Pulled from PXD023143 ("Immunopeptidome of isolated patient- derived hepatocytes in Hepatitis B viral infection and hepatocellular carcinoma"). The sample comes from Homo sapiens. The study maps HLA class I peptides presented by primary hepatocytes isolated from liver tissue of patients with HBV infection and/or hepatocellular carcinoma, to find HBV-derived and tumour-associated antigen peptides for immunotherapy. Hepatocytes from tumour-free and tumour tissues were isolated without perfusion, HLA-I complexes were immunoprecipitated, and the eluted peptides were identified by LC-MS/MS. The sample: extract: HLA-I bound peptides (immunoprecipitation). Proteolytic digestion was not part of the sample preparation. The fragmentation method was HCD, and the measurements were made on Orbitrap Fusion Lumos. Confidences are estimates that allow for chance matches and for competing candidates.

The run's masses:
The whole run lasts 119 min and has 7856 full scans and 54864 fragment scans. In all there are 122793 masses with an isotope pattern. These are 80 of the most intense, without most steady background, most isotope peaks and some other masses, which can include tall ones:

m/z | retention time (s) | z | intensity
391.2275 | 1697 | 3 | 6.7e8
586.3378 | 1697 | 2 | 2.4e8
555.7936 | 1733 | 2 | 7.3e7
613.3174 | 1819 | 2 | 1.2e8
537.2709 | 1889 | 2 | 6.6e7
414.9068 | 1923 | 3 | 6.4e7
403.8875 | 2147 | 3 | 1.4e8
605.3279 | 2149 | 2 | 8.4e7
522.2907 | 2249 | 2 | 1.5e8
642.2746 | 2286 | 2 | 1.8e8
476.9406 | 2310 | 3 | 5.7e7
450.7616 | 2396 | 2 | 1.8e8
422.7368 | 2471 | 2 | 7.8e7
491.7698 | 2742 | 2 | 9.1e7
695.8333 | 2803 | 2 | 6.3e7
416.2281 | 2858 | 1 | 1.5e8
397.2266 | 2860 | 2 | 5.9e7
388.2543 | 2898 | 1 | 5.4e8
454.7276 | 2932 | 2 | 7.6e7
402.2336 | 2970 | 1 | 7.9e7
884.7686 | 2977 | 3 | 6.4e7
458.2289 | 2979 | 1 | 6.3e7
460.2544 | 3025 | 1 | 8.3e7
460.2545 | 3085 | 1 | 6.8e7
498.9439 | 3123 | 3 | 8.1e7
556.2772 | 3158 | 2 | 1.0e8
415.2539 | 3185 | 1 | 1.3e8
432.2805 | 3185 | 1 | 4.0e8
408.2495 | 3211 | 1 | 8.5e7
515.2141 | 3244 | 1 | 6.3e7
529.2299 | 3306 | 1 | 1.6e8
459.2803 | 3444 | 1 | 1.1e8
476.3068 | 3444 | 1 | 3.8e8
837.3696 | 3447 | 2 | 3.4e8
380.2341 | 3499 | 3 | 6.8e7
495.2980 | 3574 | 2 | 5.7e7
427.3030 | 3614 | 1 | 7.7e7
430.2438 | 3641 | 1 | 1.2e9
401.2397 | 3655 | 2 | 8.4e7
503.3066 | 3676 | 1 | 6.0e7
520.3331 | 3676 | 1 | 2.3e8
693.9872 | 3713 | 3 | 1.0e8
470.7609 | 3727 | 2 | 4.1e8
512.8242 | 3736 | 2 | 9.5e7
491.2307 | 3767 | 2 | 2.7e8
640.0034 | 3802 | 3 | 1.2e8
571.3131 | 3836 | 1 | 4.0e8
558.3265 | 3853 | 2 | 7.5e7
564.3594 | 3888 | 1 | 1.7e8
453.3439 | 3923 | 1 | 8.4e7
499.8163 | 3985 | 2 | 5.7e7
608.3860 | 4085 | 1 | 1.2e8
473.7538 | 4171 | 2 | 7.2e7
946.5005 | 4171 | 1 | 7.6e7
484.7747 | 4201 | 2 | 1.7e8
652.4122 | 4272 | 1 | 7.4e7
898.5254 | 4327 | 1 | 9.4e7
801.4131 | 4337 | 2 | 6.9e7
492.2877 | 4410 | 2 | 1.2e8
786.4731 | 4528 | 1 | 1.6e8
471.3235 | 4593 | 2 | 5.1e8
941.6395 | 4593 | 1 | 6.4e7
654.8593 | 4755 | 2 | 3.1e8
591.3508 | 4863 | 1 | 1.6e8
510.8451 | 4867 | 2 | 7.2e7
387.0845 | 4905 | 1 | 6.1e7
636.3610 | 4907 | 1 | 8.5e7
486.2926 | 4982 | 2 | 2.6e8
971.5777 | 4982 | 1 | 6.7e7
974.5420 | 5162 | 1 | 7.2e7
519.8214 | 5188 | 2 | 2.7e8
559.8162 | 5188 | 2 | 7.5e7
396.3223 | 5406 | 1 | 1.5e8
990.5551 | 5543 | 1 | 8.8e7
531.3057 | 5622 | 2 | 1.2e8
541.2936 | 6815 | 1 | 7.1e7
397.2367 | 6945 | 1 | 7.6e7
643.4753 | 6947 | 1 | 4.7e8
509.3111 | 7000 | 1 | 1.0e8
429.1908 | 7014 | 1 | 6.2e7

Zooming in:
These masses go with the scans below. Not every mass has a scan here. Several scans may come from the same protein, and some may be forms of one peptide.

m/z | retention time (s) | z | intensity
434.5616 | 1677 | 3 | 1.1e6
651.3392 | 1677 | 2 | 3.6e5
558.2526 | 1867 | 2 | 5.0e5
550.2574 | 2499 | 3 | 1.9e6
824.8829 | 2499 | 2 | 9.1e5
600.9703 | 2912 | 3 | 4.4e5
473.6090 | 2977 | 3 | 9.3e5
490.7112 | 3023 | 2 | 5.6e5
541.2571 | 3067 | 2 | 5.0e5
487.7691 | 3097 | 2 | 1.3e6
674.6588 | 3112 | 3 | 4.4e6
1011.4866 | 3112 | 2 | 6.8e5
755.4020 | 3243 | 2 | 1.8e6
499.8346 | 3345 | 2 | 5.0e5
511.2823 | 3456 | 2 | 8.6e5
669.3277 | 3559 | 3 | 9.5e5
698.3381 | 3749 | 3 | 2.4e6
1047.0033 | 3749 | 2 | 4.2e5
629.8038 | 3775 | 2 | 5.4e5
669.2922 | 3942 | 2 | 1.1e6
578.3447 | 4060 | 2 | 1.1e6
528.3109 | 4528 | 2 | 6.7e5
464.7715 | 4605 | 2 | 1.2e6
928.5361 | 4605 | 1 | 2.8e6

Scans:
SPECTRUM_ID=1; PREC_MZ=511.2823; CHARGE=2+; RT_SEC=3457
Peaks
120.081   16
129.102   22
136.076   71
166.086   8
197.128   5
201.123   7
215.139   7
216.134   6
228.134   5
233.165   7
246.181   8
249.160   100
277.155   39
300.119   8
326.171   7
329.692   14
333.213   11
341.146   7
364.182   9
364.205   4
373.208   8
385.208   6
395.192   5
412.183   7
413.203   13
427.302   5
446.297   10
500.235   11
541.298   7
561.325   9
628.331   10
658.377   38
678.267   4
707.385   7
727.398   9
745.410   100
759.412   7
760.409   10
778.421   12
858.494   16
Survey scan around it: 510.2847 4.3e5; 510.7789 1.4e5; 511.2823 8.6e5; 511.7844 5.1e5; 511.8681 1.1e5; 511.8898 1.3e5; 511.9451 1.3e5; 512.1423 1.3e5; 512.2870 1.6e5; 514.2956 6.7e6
Matched peaks:
ion	m/z
immonium Y	136.076
int(LS)	201.123
y(4)-NH3++	215.139
int(SK)	216.134
y(2)	246.181
a(2)	249.160
b(2)	277.155
int(SPD)	300.119
int(PDL)	326.171
y(6)++	329.692
y(3)	333.213
y(7)-H2O++	364.205
y(7)++	373.208
int(LSPD)	413.203
y(4)	446.297
int(PDLSK)	541.298
y(5)	561.325
y(6)	658.377
y(7)-H2O	727.398
y(7)	745.410
y(8)	858.494
Top hit: YLSPDLSKV
Confidence: confident, 99%
Other contenders: none found

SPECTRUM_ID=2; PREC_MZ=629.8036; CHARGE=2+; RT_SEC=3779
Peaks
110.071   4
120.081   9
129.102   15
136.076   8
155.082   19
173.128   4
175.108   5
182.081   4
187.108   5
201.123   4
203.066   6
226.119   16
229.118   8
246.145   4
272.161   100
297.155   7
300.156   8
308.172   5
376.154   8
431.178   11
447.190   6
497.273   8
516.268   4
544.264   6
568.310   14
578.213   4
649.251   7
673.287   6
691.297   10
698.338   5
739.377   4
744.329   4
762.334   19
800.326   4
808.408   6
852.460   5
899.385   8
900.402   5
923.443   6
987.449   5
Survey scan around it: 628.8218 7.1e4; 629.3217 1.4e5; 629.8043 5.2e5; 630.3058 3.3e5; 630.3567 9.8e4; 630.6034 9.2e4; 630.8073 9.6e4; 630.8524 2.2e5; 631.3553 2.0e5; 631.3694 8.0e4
Matched peaks:
ion	m/z
int(PG)	155.082
y(2)	175.108
int(DI-CO)	201.123
b(2)	203.066
int(PQ)	226.119
int(DI)	229.118
y(3)	272.161
int(APQ)	297.155
int(DLM(ox))	376.154
b(4)	431.178
int(DLM(ox)A)	447.190
y(5)	497.273
a(5)	516.268
b(5)	544.264
y(6)	568.310
b(6)-H2O	673.287
b(6)	691.297
b(7)-CH4SO	698.338
b(7)-H2O	744.329
b(7)	762.334
b(9)-CH4SO	923.443
b(9)	987.449
Top hit: SDIDLM(ox)APQPGV
Confidence: confident, 99%
Other contenders: none found

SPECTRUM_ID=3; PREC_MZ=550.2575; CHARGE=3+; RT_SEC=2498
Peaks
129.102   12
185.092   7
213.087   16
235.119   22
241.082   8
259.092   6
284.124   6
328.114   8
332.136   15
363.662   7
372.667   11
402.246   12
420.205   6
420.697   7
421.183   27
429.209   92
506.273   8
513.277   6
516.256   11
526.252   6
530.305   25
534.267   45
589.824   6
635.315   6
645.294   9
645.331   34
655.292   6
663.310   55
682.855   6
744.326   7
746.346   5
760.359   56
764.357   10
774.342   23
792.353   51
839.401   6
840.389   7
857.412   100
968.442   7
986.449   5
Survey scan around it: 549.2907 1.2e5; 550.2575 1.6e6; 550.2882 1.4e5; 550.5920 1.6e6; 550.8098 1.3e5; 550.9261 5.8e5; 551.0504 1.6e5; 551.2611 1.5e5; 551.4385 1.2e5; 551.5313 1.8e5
Matched peaks:
ion	m/z
int(PD-CO)	185.092
int(PD)	213.087
b(2)	235.119
int(EE-H2O)	241.082
int(EE)	259.092
int(PDA)	284.124
int(PDD)	328.114
b(3)-H2O	332.136
y(3)	402.246
y(7)-H2O++	420.205
y(7)-NH3++	420.697
b(4)	421.183
y(7)++	429.209
a(5)	506.273
y(4)-NH3	513.277
b(5)-H2O	516.256
int(PDALE)	526.252
y(4)	530.305
b(5)	534.267
a(6)	635.315
b(6)-H2O	645.294
y(5)	645.331
int(PDALEE)	655.292
b(6)	663.310
y(6)	760.359
a(7)	764.357
b(7)-H2O	774.342
b(7)	792.353
y(7)-H2O	839.401
y(7)-NH3	840.389
y(7)	857.412
y(8)-H2O	968.442
y(8)	986.449
Top hit: HPDALEEPDDQNRI
Confidence: confident, 99%
Other contenders: none found

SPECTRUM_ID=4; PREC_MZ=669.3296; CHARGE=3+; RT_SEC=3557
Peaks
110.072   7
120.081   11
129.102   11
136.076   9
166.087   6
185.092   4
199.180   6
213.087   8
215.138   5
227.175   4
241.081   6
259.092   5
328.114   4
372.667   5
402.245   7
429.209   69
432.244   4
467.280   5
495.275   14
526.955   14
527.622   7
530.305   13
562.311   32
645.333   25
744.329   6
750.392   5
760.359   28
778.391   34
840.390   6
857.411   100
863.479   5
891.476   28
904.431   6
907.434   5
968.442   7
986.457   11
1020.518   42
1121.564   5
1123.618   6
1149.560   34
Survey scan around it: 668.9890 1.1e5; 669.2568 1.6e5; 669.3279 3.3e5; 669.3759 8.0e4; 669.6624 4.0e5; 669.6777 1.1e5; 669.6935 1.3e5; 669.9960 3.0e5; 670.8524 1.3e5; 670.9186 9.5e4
Compared with scan 3, this peptide measures about 357.22 Da heavier. Recurring here: scan 3's y(3), y(4), y(5), y(6), y(7), y(7)++ and y(8). Shifted by that mass: that scan's b(4) to 778.391 (b(7) here), b(5) to 891.476 (b(8) here), b(6) to 1020.518 (b(9) here), b(7) to 1149.560 (b(10) here).
Matched peaks:
ion	m/z
immonium H	110.072
int(PD-CO)	185.092
a(2)	199.180
int(PD)	213.087
b(2)	227.175
int(EE-H2O)	241.081
int(EE)	259.092
int(PDD)	328.114
y(3)	402.245
y(7)++	429.209
a(4)	467.280
b(4)	495.275
y(4)	530.305
y(5)	645.333
a(7)	750.392
y(6)	760.359
b(7)	778.391
y(7)-NH3	840.390
y(7)	857.411
a(8)	863.479
b(8)	891.476
y(8)-H2O	968.442
y(8)	986.457
b(9)	1020.518
a(10)	1121.564
b(10)	1149.560
Top hit: LLMHPDALEEPDDQNRI
Confidence: confident, 99%
Other contenders: none found

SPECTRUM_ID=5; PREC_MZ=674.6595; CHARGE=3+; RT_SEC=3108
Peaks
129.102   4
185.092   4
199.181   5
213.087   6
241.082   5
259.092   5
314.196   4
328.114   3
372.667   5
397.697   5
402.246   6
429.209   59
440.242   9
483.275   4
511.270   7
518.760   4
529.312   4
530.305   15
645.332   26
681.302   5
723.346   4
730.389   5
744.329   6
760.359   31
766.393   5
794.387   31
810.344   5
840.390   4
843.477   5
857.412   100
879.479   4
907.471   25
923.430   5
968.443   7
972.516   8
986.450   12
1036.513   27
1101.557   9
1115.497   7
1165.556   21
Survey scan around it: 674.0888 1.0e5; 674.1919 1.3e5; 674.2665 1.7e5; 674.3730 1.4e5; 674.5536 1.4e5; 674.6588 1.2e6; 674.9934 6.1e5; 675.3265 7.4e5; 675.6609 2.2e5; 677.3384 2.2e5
Against scan 4, this peptide measures about 15.99 Da heavier. Recurring here: scan 4's y(3), y(4), y(5), y(6), y(7), y(7)++ and y(8). Moved by the same mass: scan 4's b(4) to 511.270, b(7) to 794.387, b(8) to 907.471, b(9) to 1036.513, b(10) to 1165.556.
Matched peaks:
ion	m/z
int(PD-CO)	185.092
a(2)	199.181
int(PD)	213.087
int(EE-H2O)	241.082
int(EE)	259.092
int(PDD)	328.114
b(7)++	397.697
y(3)	402.246
y(7)++	429.209
a(4)	483.275
b(4)	511.270
b(9)++	518.760
y(4)	530.305
y(5)	645.332
b(6)	723.346
b(7)-CH4SO	730.389
y(6)	760.359
a(7)	766.393
b(7)	794.387
y(7)-NH3	840.390
b(8)-CH4SO	843.477
y(7)	857.412
a(8)	879.479
b(8)	907.471
y(8)-H2O	968.443
b(9)-CH4SO	972.516
y(8)	986.450
b(9)	1036.513
b(10)-CH4SO	1101.557
y(9)	1115.497
b(10)	1165.556
Top hit: LLM(ox)HPDALEEPDDQNRI
Confidence: confident, 99%
Other contenders: none found

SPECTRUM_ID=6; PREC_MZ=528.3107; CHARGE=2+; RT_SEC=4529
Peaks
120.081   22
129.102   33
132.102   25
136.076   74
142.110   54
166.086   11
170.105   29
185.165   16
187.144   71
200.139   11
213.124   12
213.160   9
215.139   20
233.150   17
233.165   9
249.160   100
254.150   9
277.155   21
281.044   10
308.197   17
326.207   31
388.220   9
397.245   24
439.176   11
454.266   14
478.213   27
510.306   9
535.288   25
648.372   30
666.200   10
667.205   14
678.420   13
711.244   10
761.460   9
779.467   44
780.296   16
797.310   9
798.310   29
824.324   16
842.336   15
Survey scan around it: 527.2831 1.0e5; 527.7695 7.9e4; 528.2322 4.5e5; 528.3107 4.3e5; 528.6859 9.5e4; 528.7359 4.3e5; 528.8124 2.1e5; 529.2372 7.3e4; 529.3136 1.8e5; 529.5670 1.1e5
Matched peaks:
ion	m/z
immonium F	120.081
y(1)	132.102
immonium Y	136.076
a(2)	249.160
b(2)	277.155
int(TSAK)	388.220
y(6)	678.420
y(7)-H2O	761.460
y(7)	779.467
Top hit: YLTSAKFLL
Confidence: fairly confident, 85%
Other contenders: none found

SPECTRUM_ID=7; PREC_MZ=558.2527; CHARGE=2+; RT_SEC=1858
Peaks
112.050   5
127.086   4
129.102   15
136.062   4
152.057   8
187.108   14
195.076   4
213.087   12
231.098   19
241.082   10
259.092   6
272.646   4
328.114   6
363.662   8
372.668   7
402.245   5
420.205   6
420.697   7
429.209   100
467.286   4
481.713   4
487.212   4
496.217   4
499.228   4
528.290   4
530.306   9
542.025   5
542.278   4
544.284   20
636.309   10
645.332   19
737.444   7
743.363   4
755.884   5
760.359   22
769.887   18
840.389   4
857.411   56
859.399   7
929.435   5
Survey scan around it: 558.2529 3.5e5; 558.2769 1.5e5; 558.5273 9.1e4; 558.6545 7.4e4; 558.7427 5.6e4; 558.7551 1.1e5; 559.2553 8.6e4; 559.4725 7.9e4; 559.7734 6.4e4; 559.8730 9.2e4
Against scan 3, this peptide measures about 533.26 Da lighter. The peaks in common include that scan's y(3), y(4), y(5), y(6), y(7) and y(7)++. Moved by the same mass: that scan's b(7) to 259.092 (b(2) here).
Matched peaks:
ion	m/z
int(PD)	213.087
a(2)	231.098
b(2)-H2O	241.082
b(2)	259.092
int(PDD)	328.114
y(3)	402.245
y(7)-H2O++	420.205
y(7)-NH3++	420.697
y(7)++	429.209
y(4)	530.306
y(5)	645.332
y(6)	760.359
y(7)-NH3	840.389
y(7)	857.411
Top hit: EEPDDQNRI
Confidence: confident, 98%
Other contenders: none found

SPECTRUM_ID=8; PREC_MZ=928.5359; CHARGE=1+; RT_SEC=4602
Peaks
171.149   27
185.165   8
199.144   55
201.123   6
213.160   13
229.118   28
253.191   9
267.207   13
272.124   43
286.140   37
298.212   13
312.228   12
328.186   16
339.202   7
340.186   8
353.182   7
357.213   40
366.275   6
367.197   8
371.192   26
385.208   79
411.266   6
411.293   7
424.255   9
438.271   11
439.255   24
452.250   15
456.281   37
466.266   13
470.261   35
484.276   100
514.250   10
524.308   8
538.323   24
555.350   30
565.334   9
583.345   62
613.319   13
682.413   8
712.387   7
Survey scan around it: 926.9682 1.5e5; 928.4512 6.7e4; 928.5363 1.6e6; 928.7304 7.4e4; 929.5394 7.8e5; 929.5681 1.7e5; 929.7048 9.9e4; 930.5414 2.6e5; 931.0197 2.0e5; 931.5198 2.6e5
Matched peaks:
ion	m/z
a(2)	171.149
b(2)	199.144
y(2)-H2O	229.118
int(VGD)	272.124
int(GDL)	286.140
b(3)	298.212
y(3)-H2O	328.186
int(VVGD)	371.192
int(VGDL)	385.208
b(5)-H2O	452.250
b(5)	470.261
a(6)	555.350
b(6)-H2O	565.334
b(6)	583.345
y(6)-H2O	613.319
b(7)	682.413
y(7)-H2O	712.387
Top hit: VVVGDLVEV
Confidence: confident, 99%
Other contenders: none found

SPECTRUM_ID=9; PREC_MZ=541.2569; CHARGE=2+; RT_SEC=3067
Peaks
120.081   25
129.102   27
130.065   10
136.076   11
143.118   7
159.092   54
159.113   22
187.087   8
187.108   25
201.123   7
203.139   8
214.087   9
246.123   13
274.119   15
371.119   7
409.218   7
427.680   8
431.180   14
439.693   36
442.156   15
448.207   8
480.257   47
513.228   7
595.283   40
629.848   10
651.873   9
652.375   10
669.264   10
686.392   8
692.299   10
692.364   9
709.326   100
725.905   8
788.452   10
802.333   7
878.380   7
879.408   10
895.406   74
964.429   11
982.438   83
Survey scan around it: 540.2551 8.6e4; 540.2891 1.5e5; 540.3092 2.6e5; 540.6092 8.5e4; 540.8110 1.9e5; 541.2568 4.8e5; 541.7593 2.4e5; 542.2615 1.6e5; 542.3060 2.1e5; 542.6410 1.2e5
Matched peaks:
ion	m/z
immonium Y	136.076
immonium W	159.092
a(2)	159.113
b(2)	187.108
int(SW-CO)	246.123
int(SW)	274.119
y(3)	409.218
y(7)-NH3++	439.693
y(7)++	448.207
y(4)	480.257
y(5)	595.283
y(6)-NH3	692.299
y(6)	709.326
y(7)-NH3	878.380
y(7)	895.406
y(8)-H2O	964.429
y(8)	982.438
Top hit: VSWNDARAY
Confidence: confident, 99%
Other contenders: none found

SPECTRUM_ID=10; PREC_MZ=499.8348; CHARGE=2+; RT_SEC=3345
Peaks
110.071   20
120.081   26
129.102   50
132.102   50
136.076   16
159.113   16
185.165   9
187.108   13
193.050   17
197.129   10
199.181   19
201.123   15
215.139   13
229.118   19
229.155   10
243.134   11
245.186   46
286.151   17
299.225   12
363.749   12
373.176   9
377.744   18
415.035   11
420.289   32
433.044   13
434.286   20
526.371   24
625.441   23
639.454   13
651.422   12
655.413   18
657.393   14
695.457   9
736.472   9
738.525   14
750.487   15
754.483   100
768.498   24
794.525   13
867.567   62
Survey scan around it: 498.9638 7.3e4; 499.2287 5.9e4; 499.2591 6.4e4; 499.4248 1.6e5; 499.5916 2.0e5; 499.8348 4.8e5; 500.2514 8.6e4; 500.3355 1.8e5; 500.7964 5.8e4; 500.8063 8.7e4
Matched peaks:
ion	m/z
y(1)	132.102
int(VE-CO)	201.123
int(EL-CO)	215.139
int(VE)	229.118
int(EL)	243.134
y(2)	245.186
b(7)++	377.744
b(8)++	434.286
b(5)	526.371
b(6)	625.441
b(7)-H2O	736.472
b(7)	754.483
b(8)	867.567
Top hit: KAKVVVELI
Confidence: fairly confident, 95%
Other contenders: none found

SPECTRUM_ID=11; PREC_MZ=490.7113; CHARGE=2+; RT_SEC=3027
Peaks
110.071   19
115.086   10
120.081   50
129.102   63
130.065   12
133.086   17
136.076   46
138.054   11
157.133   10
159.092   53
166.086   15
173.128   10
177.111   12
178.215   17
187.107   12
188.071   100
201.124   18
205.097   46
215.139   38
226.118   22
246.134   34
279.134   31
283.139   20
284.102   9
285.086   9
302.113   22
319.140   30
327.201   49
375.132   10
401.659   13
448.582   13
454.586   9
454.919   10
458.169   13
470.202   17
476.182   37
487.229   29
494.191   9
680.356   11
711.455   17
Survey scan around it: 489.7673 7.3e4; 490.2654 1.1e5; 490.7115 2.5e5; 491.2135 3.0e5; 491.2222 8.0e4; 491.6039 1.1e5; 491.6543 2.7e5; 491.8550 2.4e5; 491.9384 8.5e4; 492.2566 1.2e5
Matched peaks:
ion	m/z
immonium W	159.092
y(1)	205.097
int(PAN)	283.139
y(2)-NH3	302.113
y(2)	319.140
b(4)-H2O	375.132
y(4)-NH3	470.202
b(5)-H2O	476.182
y(4)	487.229
b(5)	494.191
Top hit: GSM(ox)TTPANW
Confidence: fairly confident, 90%
Other contenders: none found

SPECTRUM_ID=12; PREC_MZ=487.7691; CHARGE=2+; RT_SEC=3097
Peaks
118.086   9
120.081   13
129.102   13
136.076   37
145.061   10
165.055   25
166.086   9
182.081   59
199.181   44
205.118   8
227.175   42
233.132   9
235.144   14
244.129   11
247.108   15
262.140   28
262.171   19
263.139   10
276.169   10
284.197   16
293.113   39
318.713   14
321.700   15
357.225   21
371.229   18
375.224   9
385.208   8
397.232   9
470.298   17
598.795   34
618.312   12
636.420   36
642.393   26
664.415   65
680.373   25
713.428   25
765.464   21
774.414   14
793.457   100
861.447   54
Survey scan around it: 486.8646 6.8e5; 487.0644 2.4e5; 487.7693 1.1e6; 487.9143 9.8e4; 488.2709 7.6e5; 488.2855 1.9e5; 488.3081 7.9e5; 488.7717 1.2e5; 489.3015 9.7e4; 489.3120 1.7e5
Matched peaks:
ion	m/z
immonium Y	136.076
y(1)	182.081
b(5)++	276.169
y(2)-H2O	293.113
b(3)	357.225
b(7)++	397.232
y(5)	618.312
a(6)	636.420
b(6)	664.415
a(7)	765.464
y(6)	774.414
b(7)	793.457
y(7)	861.447
Top hit: ISRPPLEY
Confidence: confident, 99%
Other contenders: none found

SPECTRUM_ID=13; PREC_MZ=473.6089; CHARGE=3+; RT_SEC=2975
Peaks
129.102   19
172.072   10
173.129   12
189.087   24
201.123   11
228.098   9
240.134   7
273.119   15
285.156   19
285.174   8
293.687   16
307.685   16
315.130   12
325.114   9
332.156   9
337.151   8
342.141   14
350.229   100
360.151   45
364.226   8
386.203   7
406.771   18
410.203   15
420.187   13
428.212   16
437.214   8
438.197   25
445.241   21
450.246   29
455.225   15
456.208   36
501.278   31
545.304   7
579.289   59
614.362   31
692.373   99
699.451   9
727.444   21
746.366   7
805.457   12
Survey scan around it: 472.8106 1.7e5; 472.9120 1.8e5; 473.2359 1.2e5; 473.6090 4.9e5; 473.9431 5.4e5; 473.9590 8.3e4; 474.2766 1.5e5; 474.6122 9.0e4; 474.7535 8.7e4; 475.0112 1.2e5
Matched peaks:
ion	m/z
b(5)++	307.685
b(6)++	364.226
y(3)	450.246
b(4)	501.278
y(4)	579.289
b(5)	614.362
y(5)	692.373
a(6)	699.451
b(6)	727.444
y(6)	805.457
Top hit: RTKDLIIEQRF
Confidence: confident, 99%
Other contenders: none found

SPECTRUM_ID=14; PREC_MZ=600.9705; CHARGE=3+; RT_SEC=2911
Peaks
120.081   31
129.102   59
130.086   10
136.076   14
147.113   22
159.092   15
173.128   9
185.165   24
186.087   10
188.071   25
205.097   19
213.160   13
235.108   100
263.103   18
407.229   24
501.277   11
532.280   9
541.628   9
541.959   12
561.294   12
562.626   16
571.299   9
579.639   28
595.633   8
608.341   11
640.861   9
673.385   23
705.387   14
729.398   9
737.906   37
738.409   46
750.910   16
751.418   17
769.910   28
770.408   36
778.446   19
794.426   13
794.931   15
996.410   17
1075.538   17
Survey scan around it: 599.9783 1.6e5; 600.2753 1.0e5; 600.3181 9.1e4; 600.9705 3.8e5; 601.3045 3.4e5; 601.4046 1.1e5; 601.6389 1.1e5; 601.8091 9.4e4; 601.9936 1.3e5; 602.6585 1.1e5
Matched peaks:
ion	m/z
immonium F	120.081
y(1)-H2O	129.102
y(1)-NH3	130.086
y(1)	147.113
a(2)	235.108
b(2)	263.103
y(14)+++	562.626
precursor-CH4SO+++	579.639
y(5)	608.341
y(11)++	640.861
y(12)-CH4SO++	673.385
y(12)++	705.387
y(13)-CH4SO++	737.906
y(13)-CH4SO++ iso1	738.409
y(13)++	769.910
y(13)++ iso1	770.408
y(7)	778.446
Top hit: DFEEM(ox)RKAGIFQSVK
Confidence: fairly confident, 90%
Other contenders: none found

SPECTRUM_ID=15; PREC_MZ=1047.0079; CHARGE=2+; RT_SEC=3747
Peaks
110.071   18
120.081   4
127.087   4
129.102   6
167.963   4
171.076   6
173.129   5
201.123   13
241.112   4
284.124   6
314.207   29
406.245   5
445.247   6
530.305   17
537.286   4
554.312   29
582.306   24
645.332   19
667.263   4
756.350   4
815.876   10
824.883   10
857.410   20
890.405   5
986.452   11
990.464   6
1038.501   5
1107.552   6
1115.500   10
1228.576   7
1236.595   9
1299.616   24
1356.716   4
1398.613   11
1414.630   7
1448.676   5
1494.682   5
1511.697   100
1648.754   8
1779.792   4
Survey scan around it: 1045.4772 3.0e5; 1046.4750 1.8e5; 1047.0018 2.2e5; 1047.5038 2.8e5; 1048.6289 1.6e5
Relative to scan 4, this peptide measures about 87.03 Da heavier. Recurring here: scan 4's y(4), y(5), y(7) and y(8). Shifted by that mass: that scan's b(2) to 314.207 (b(3) here), b(4) to 582.306 (b(5) here), b(9) to 1107.552 (b(10) here), b(10) to 1236.595 (b(11) here).
Matched peaks:
ion	m/z
immonium H	110.071
a(2)	173.129
b(2)	201.123
int(PDA)	284.124
b(3)	314.207
b(4)	445.247
y(4)	530.305
a(5)	554.312
b(5)	582.306
y(5)	645.332
y(13)++	756.350
y(14)-H2O++	815.876
y(14)++	824.883
y(7)	857.410
y(15)++	890.405
y(8)	986.452
b(10)	1107.552
y(9)	1115.500
y(10)	1228.576
b(11)	1236.595
y(11)	1299.616
y(12)	1414.630
b(13)	1448.676
y(13)-NH3	1494.682
y(13)	1511.697
y(14)	1648.754
y(15)	1779.792
Top hit: SLLMHPDALEEPDDQNRI
Confidence: confident, 99%
Other contenders: none found

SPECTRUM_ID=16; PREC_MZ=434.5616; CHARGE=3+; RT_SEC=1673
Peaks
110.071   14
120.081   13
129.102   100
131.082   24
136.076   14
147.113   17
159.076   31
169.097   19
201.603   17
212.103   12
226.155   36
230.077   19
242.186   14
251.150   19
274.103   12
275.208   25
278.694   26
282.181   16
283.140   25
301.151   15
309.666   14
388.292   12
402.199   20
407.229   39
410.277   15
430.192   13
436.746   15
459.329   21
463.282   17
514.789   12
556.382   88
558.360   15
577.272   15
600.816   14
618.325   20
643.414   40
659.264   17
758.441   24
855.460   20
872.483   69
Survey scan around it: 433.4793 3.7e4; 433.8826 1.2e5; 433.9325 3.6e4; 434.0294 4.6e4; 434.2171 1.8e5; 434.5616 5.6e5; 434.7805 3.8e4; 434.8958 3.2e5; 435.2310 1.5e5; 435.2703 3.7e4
Matched peaks:
ion	m/z
y(1)-H2O	129.102
a(2)	131.082
y(1)	147.113
b(2)	159.076
int(PA)	169.097
int(ND)	230.077
int(LK)	242.186
b(3)	274.103
y(2)	275.208
y(5)++	278.694
int(PAL)	282.181
y(3)	388.292
a(5)	402.199
int(PALK)	410.277
b(5)	430.192
y(8)++	436.746
y(4)	459.329
y(10)++	514.789
y(5)	556.382
y(12)++	600.816
y(6)	643.414
b(7)	659.264
y(7)	758.441
y(8)-NH3	855.460
y(8)	872.483
Top hit: TGDGVNDSPALKK
Confidence: confident, 99%
Other contenders: none found

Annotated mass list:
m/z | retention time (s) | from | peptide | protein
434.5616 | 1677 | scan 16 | TGDGVNDSPALKK | ATP1A1 (or a close relative)
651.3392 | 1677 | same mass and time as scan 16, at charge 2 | TGDGVNDSPALKK | ATP1A1 (or a close relative)
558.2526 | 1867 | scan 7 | EEPDDQNRI | FCGR2B
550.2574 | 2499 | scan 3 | HPDALEEPDDQNRI | FCGR2B
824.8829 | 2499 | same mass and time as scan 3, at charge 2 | HPDALEEPDDQNRI | FCGR2B
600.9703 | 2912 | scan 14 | DFEEM(ox)RKAGIFQSVK | COX6C
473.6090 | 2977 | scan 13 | RTKDLIIEQRF | HDLBP
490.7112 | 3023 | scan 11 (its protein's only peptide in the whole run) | GSM(ox)TTPANW | PLA2G7 (rests on one peptide)
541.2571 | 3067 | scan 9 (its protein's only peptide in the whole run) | VSWNDARAY | SUMF2 (rests on one peptide)
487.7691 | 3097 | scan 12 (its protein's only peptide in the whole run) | ISRPPLEY | SULT1A2 (rests on one peptide)
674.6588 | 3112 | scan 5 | LLM(ox)HPDALEEPDDQNRI | FCGR2B
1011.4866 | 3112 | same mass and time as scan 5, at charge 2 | LLM(ox)HPDALEEPDDQNRI | FCGR2B
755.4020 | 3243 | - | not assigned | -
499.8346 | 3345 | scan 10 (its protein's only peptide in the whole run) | KAKVVVELI | TINF2 (rests on one peptide)
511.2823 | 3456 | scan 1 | YLSPDLSKV | BRAF
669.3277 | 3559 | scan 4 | LLMHPDALEEPDDQNRI | FCGR2B
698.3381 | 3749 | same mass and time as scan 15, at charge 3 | SLLMHPDALEEPDDQNRI | FCGR2B
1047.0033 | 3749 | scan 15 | SLLMHPDALEEPDDQNRI | FCGR2B
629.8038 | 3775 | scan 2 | SDIDLM(ox)APQPGV | TOMM6
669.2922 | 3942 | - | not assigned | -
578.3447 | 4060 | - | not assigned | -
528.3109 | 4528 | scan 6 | YLTSAKFLL | SLC40A1
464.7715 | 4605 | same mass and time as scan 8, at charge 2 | VVVGDLVEV | ATP1A1 (or a close relative)
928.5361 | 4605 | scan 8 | VVVGDLVEV | ATP1A1 (or a close relative)

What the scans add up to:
- Scans 3, 4, 5, 7 and 15: 4 peptides of Low affinity immunoglobulin gamma Fc region receptor II-b (FCGR2B, P31994). These scans cover residues 293-310 of its 310 residues.
- Scans 8 and 16: 2 peptides of Sodium/potassium-transporting ATPase subunit alpha-1 (ATP1A1, P05023). These scans cover residues 185-193 and 715-727 of its 1023 residues. Each could also come from a close relative.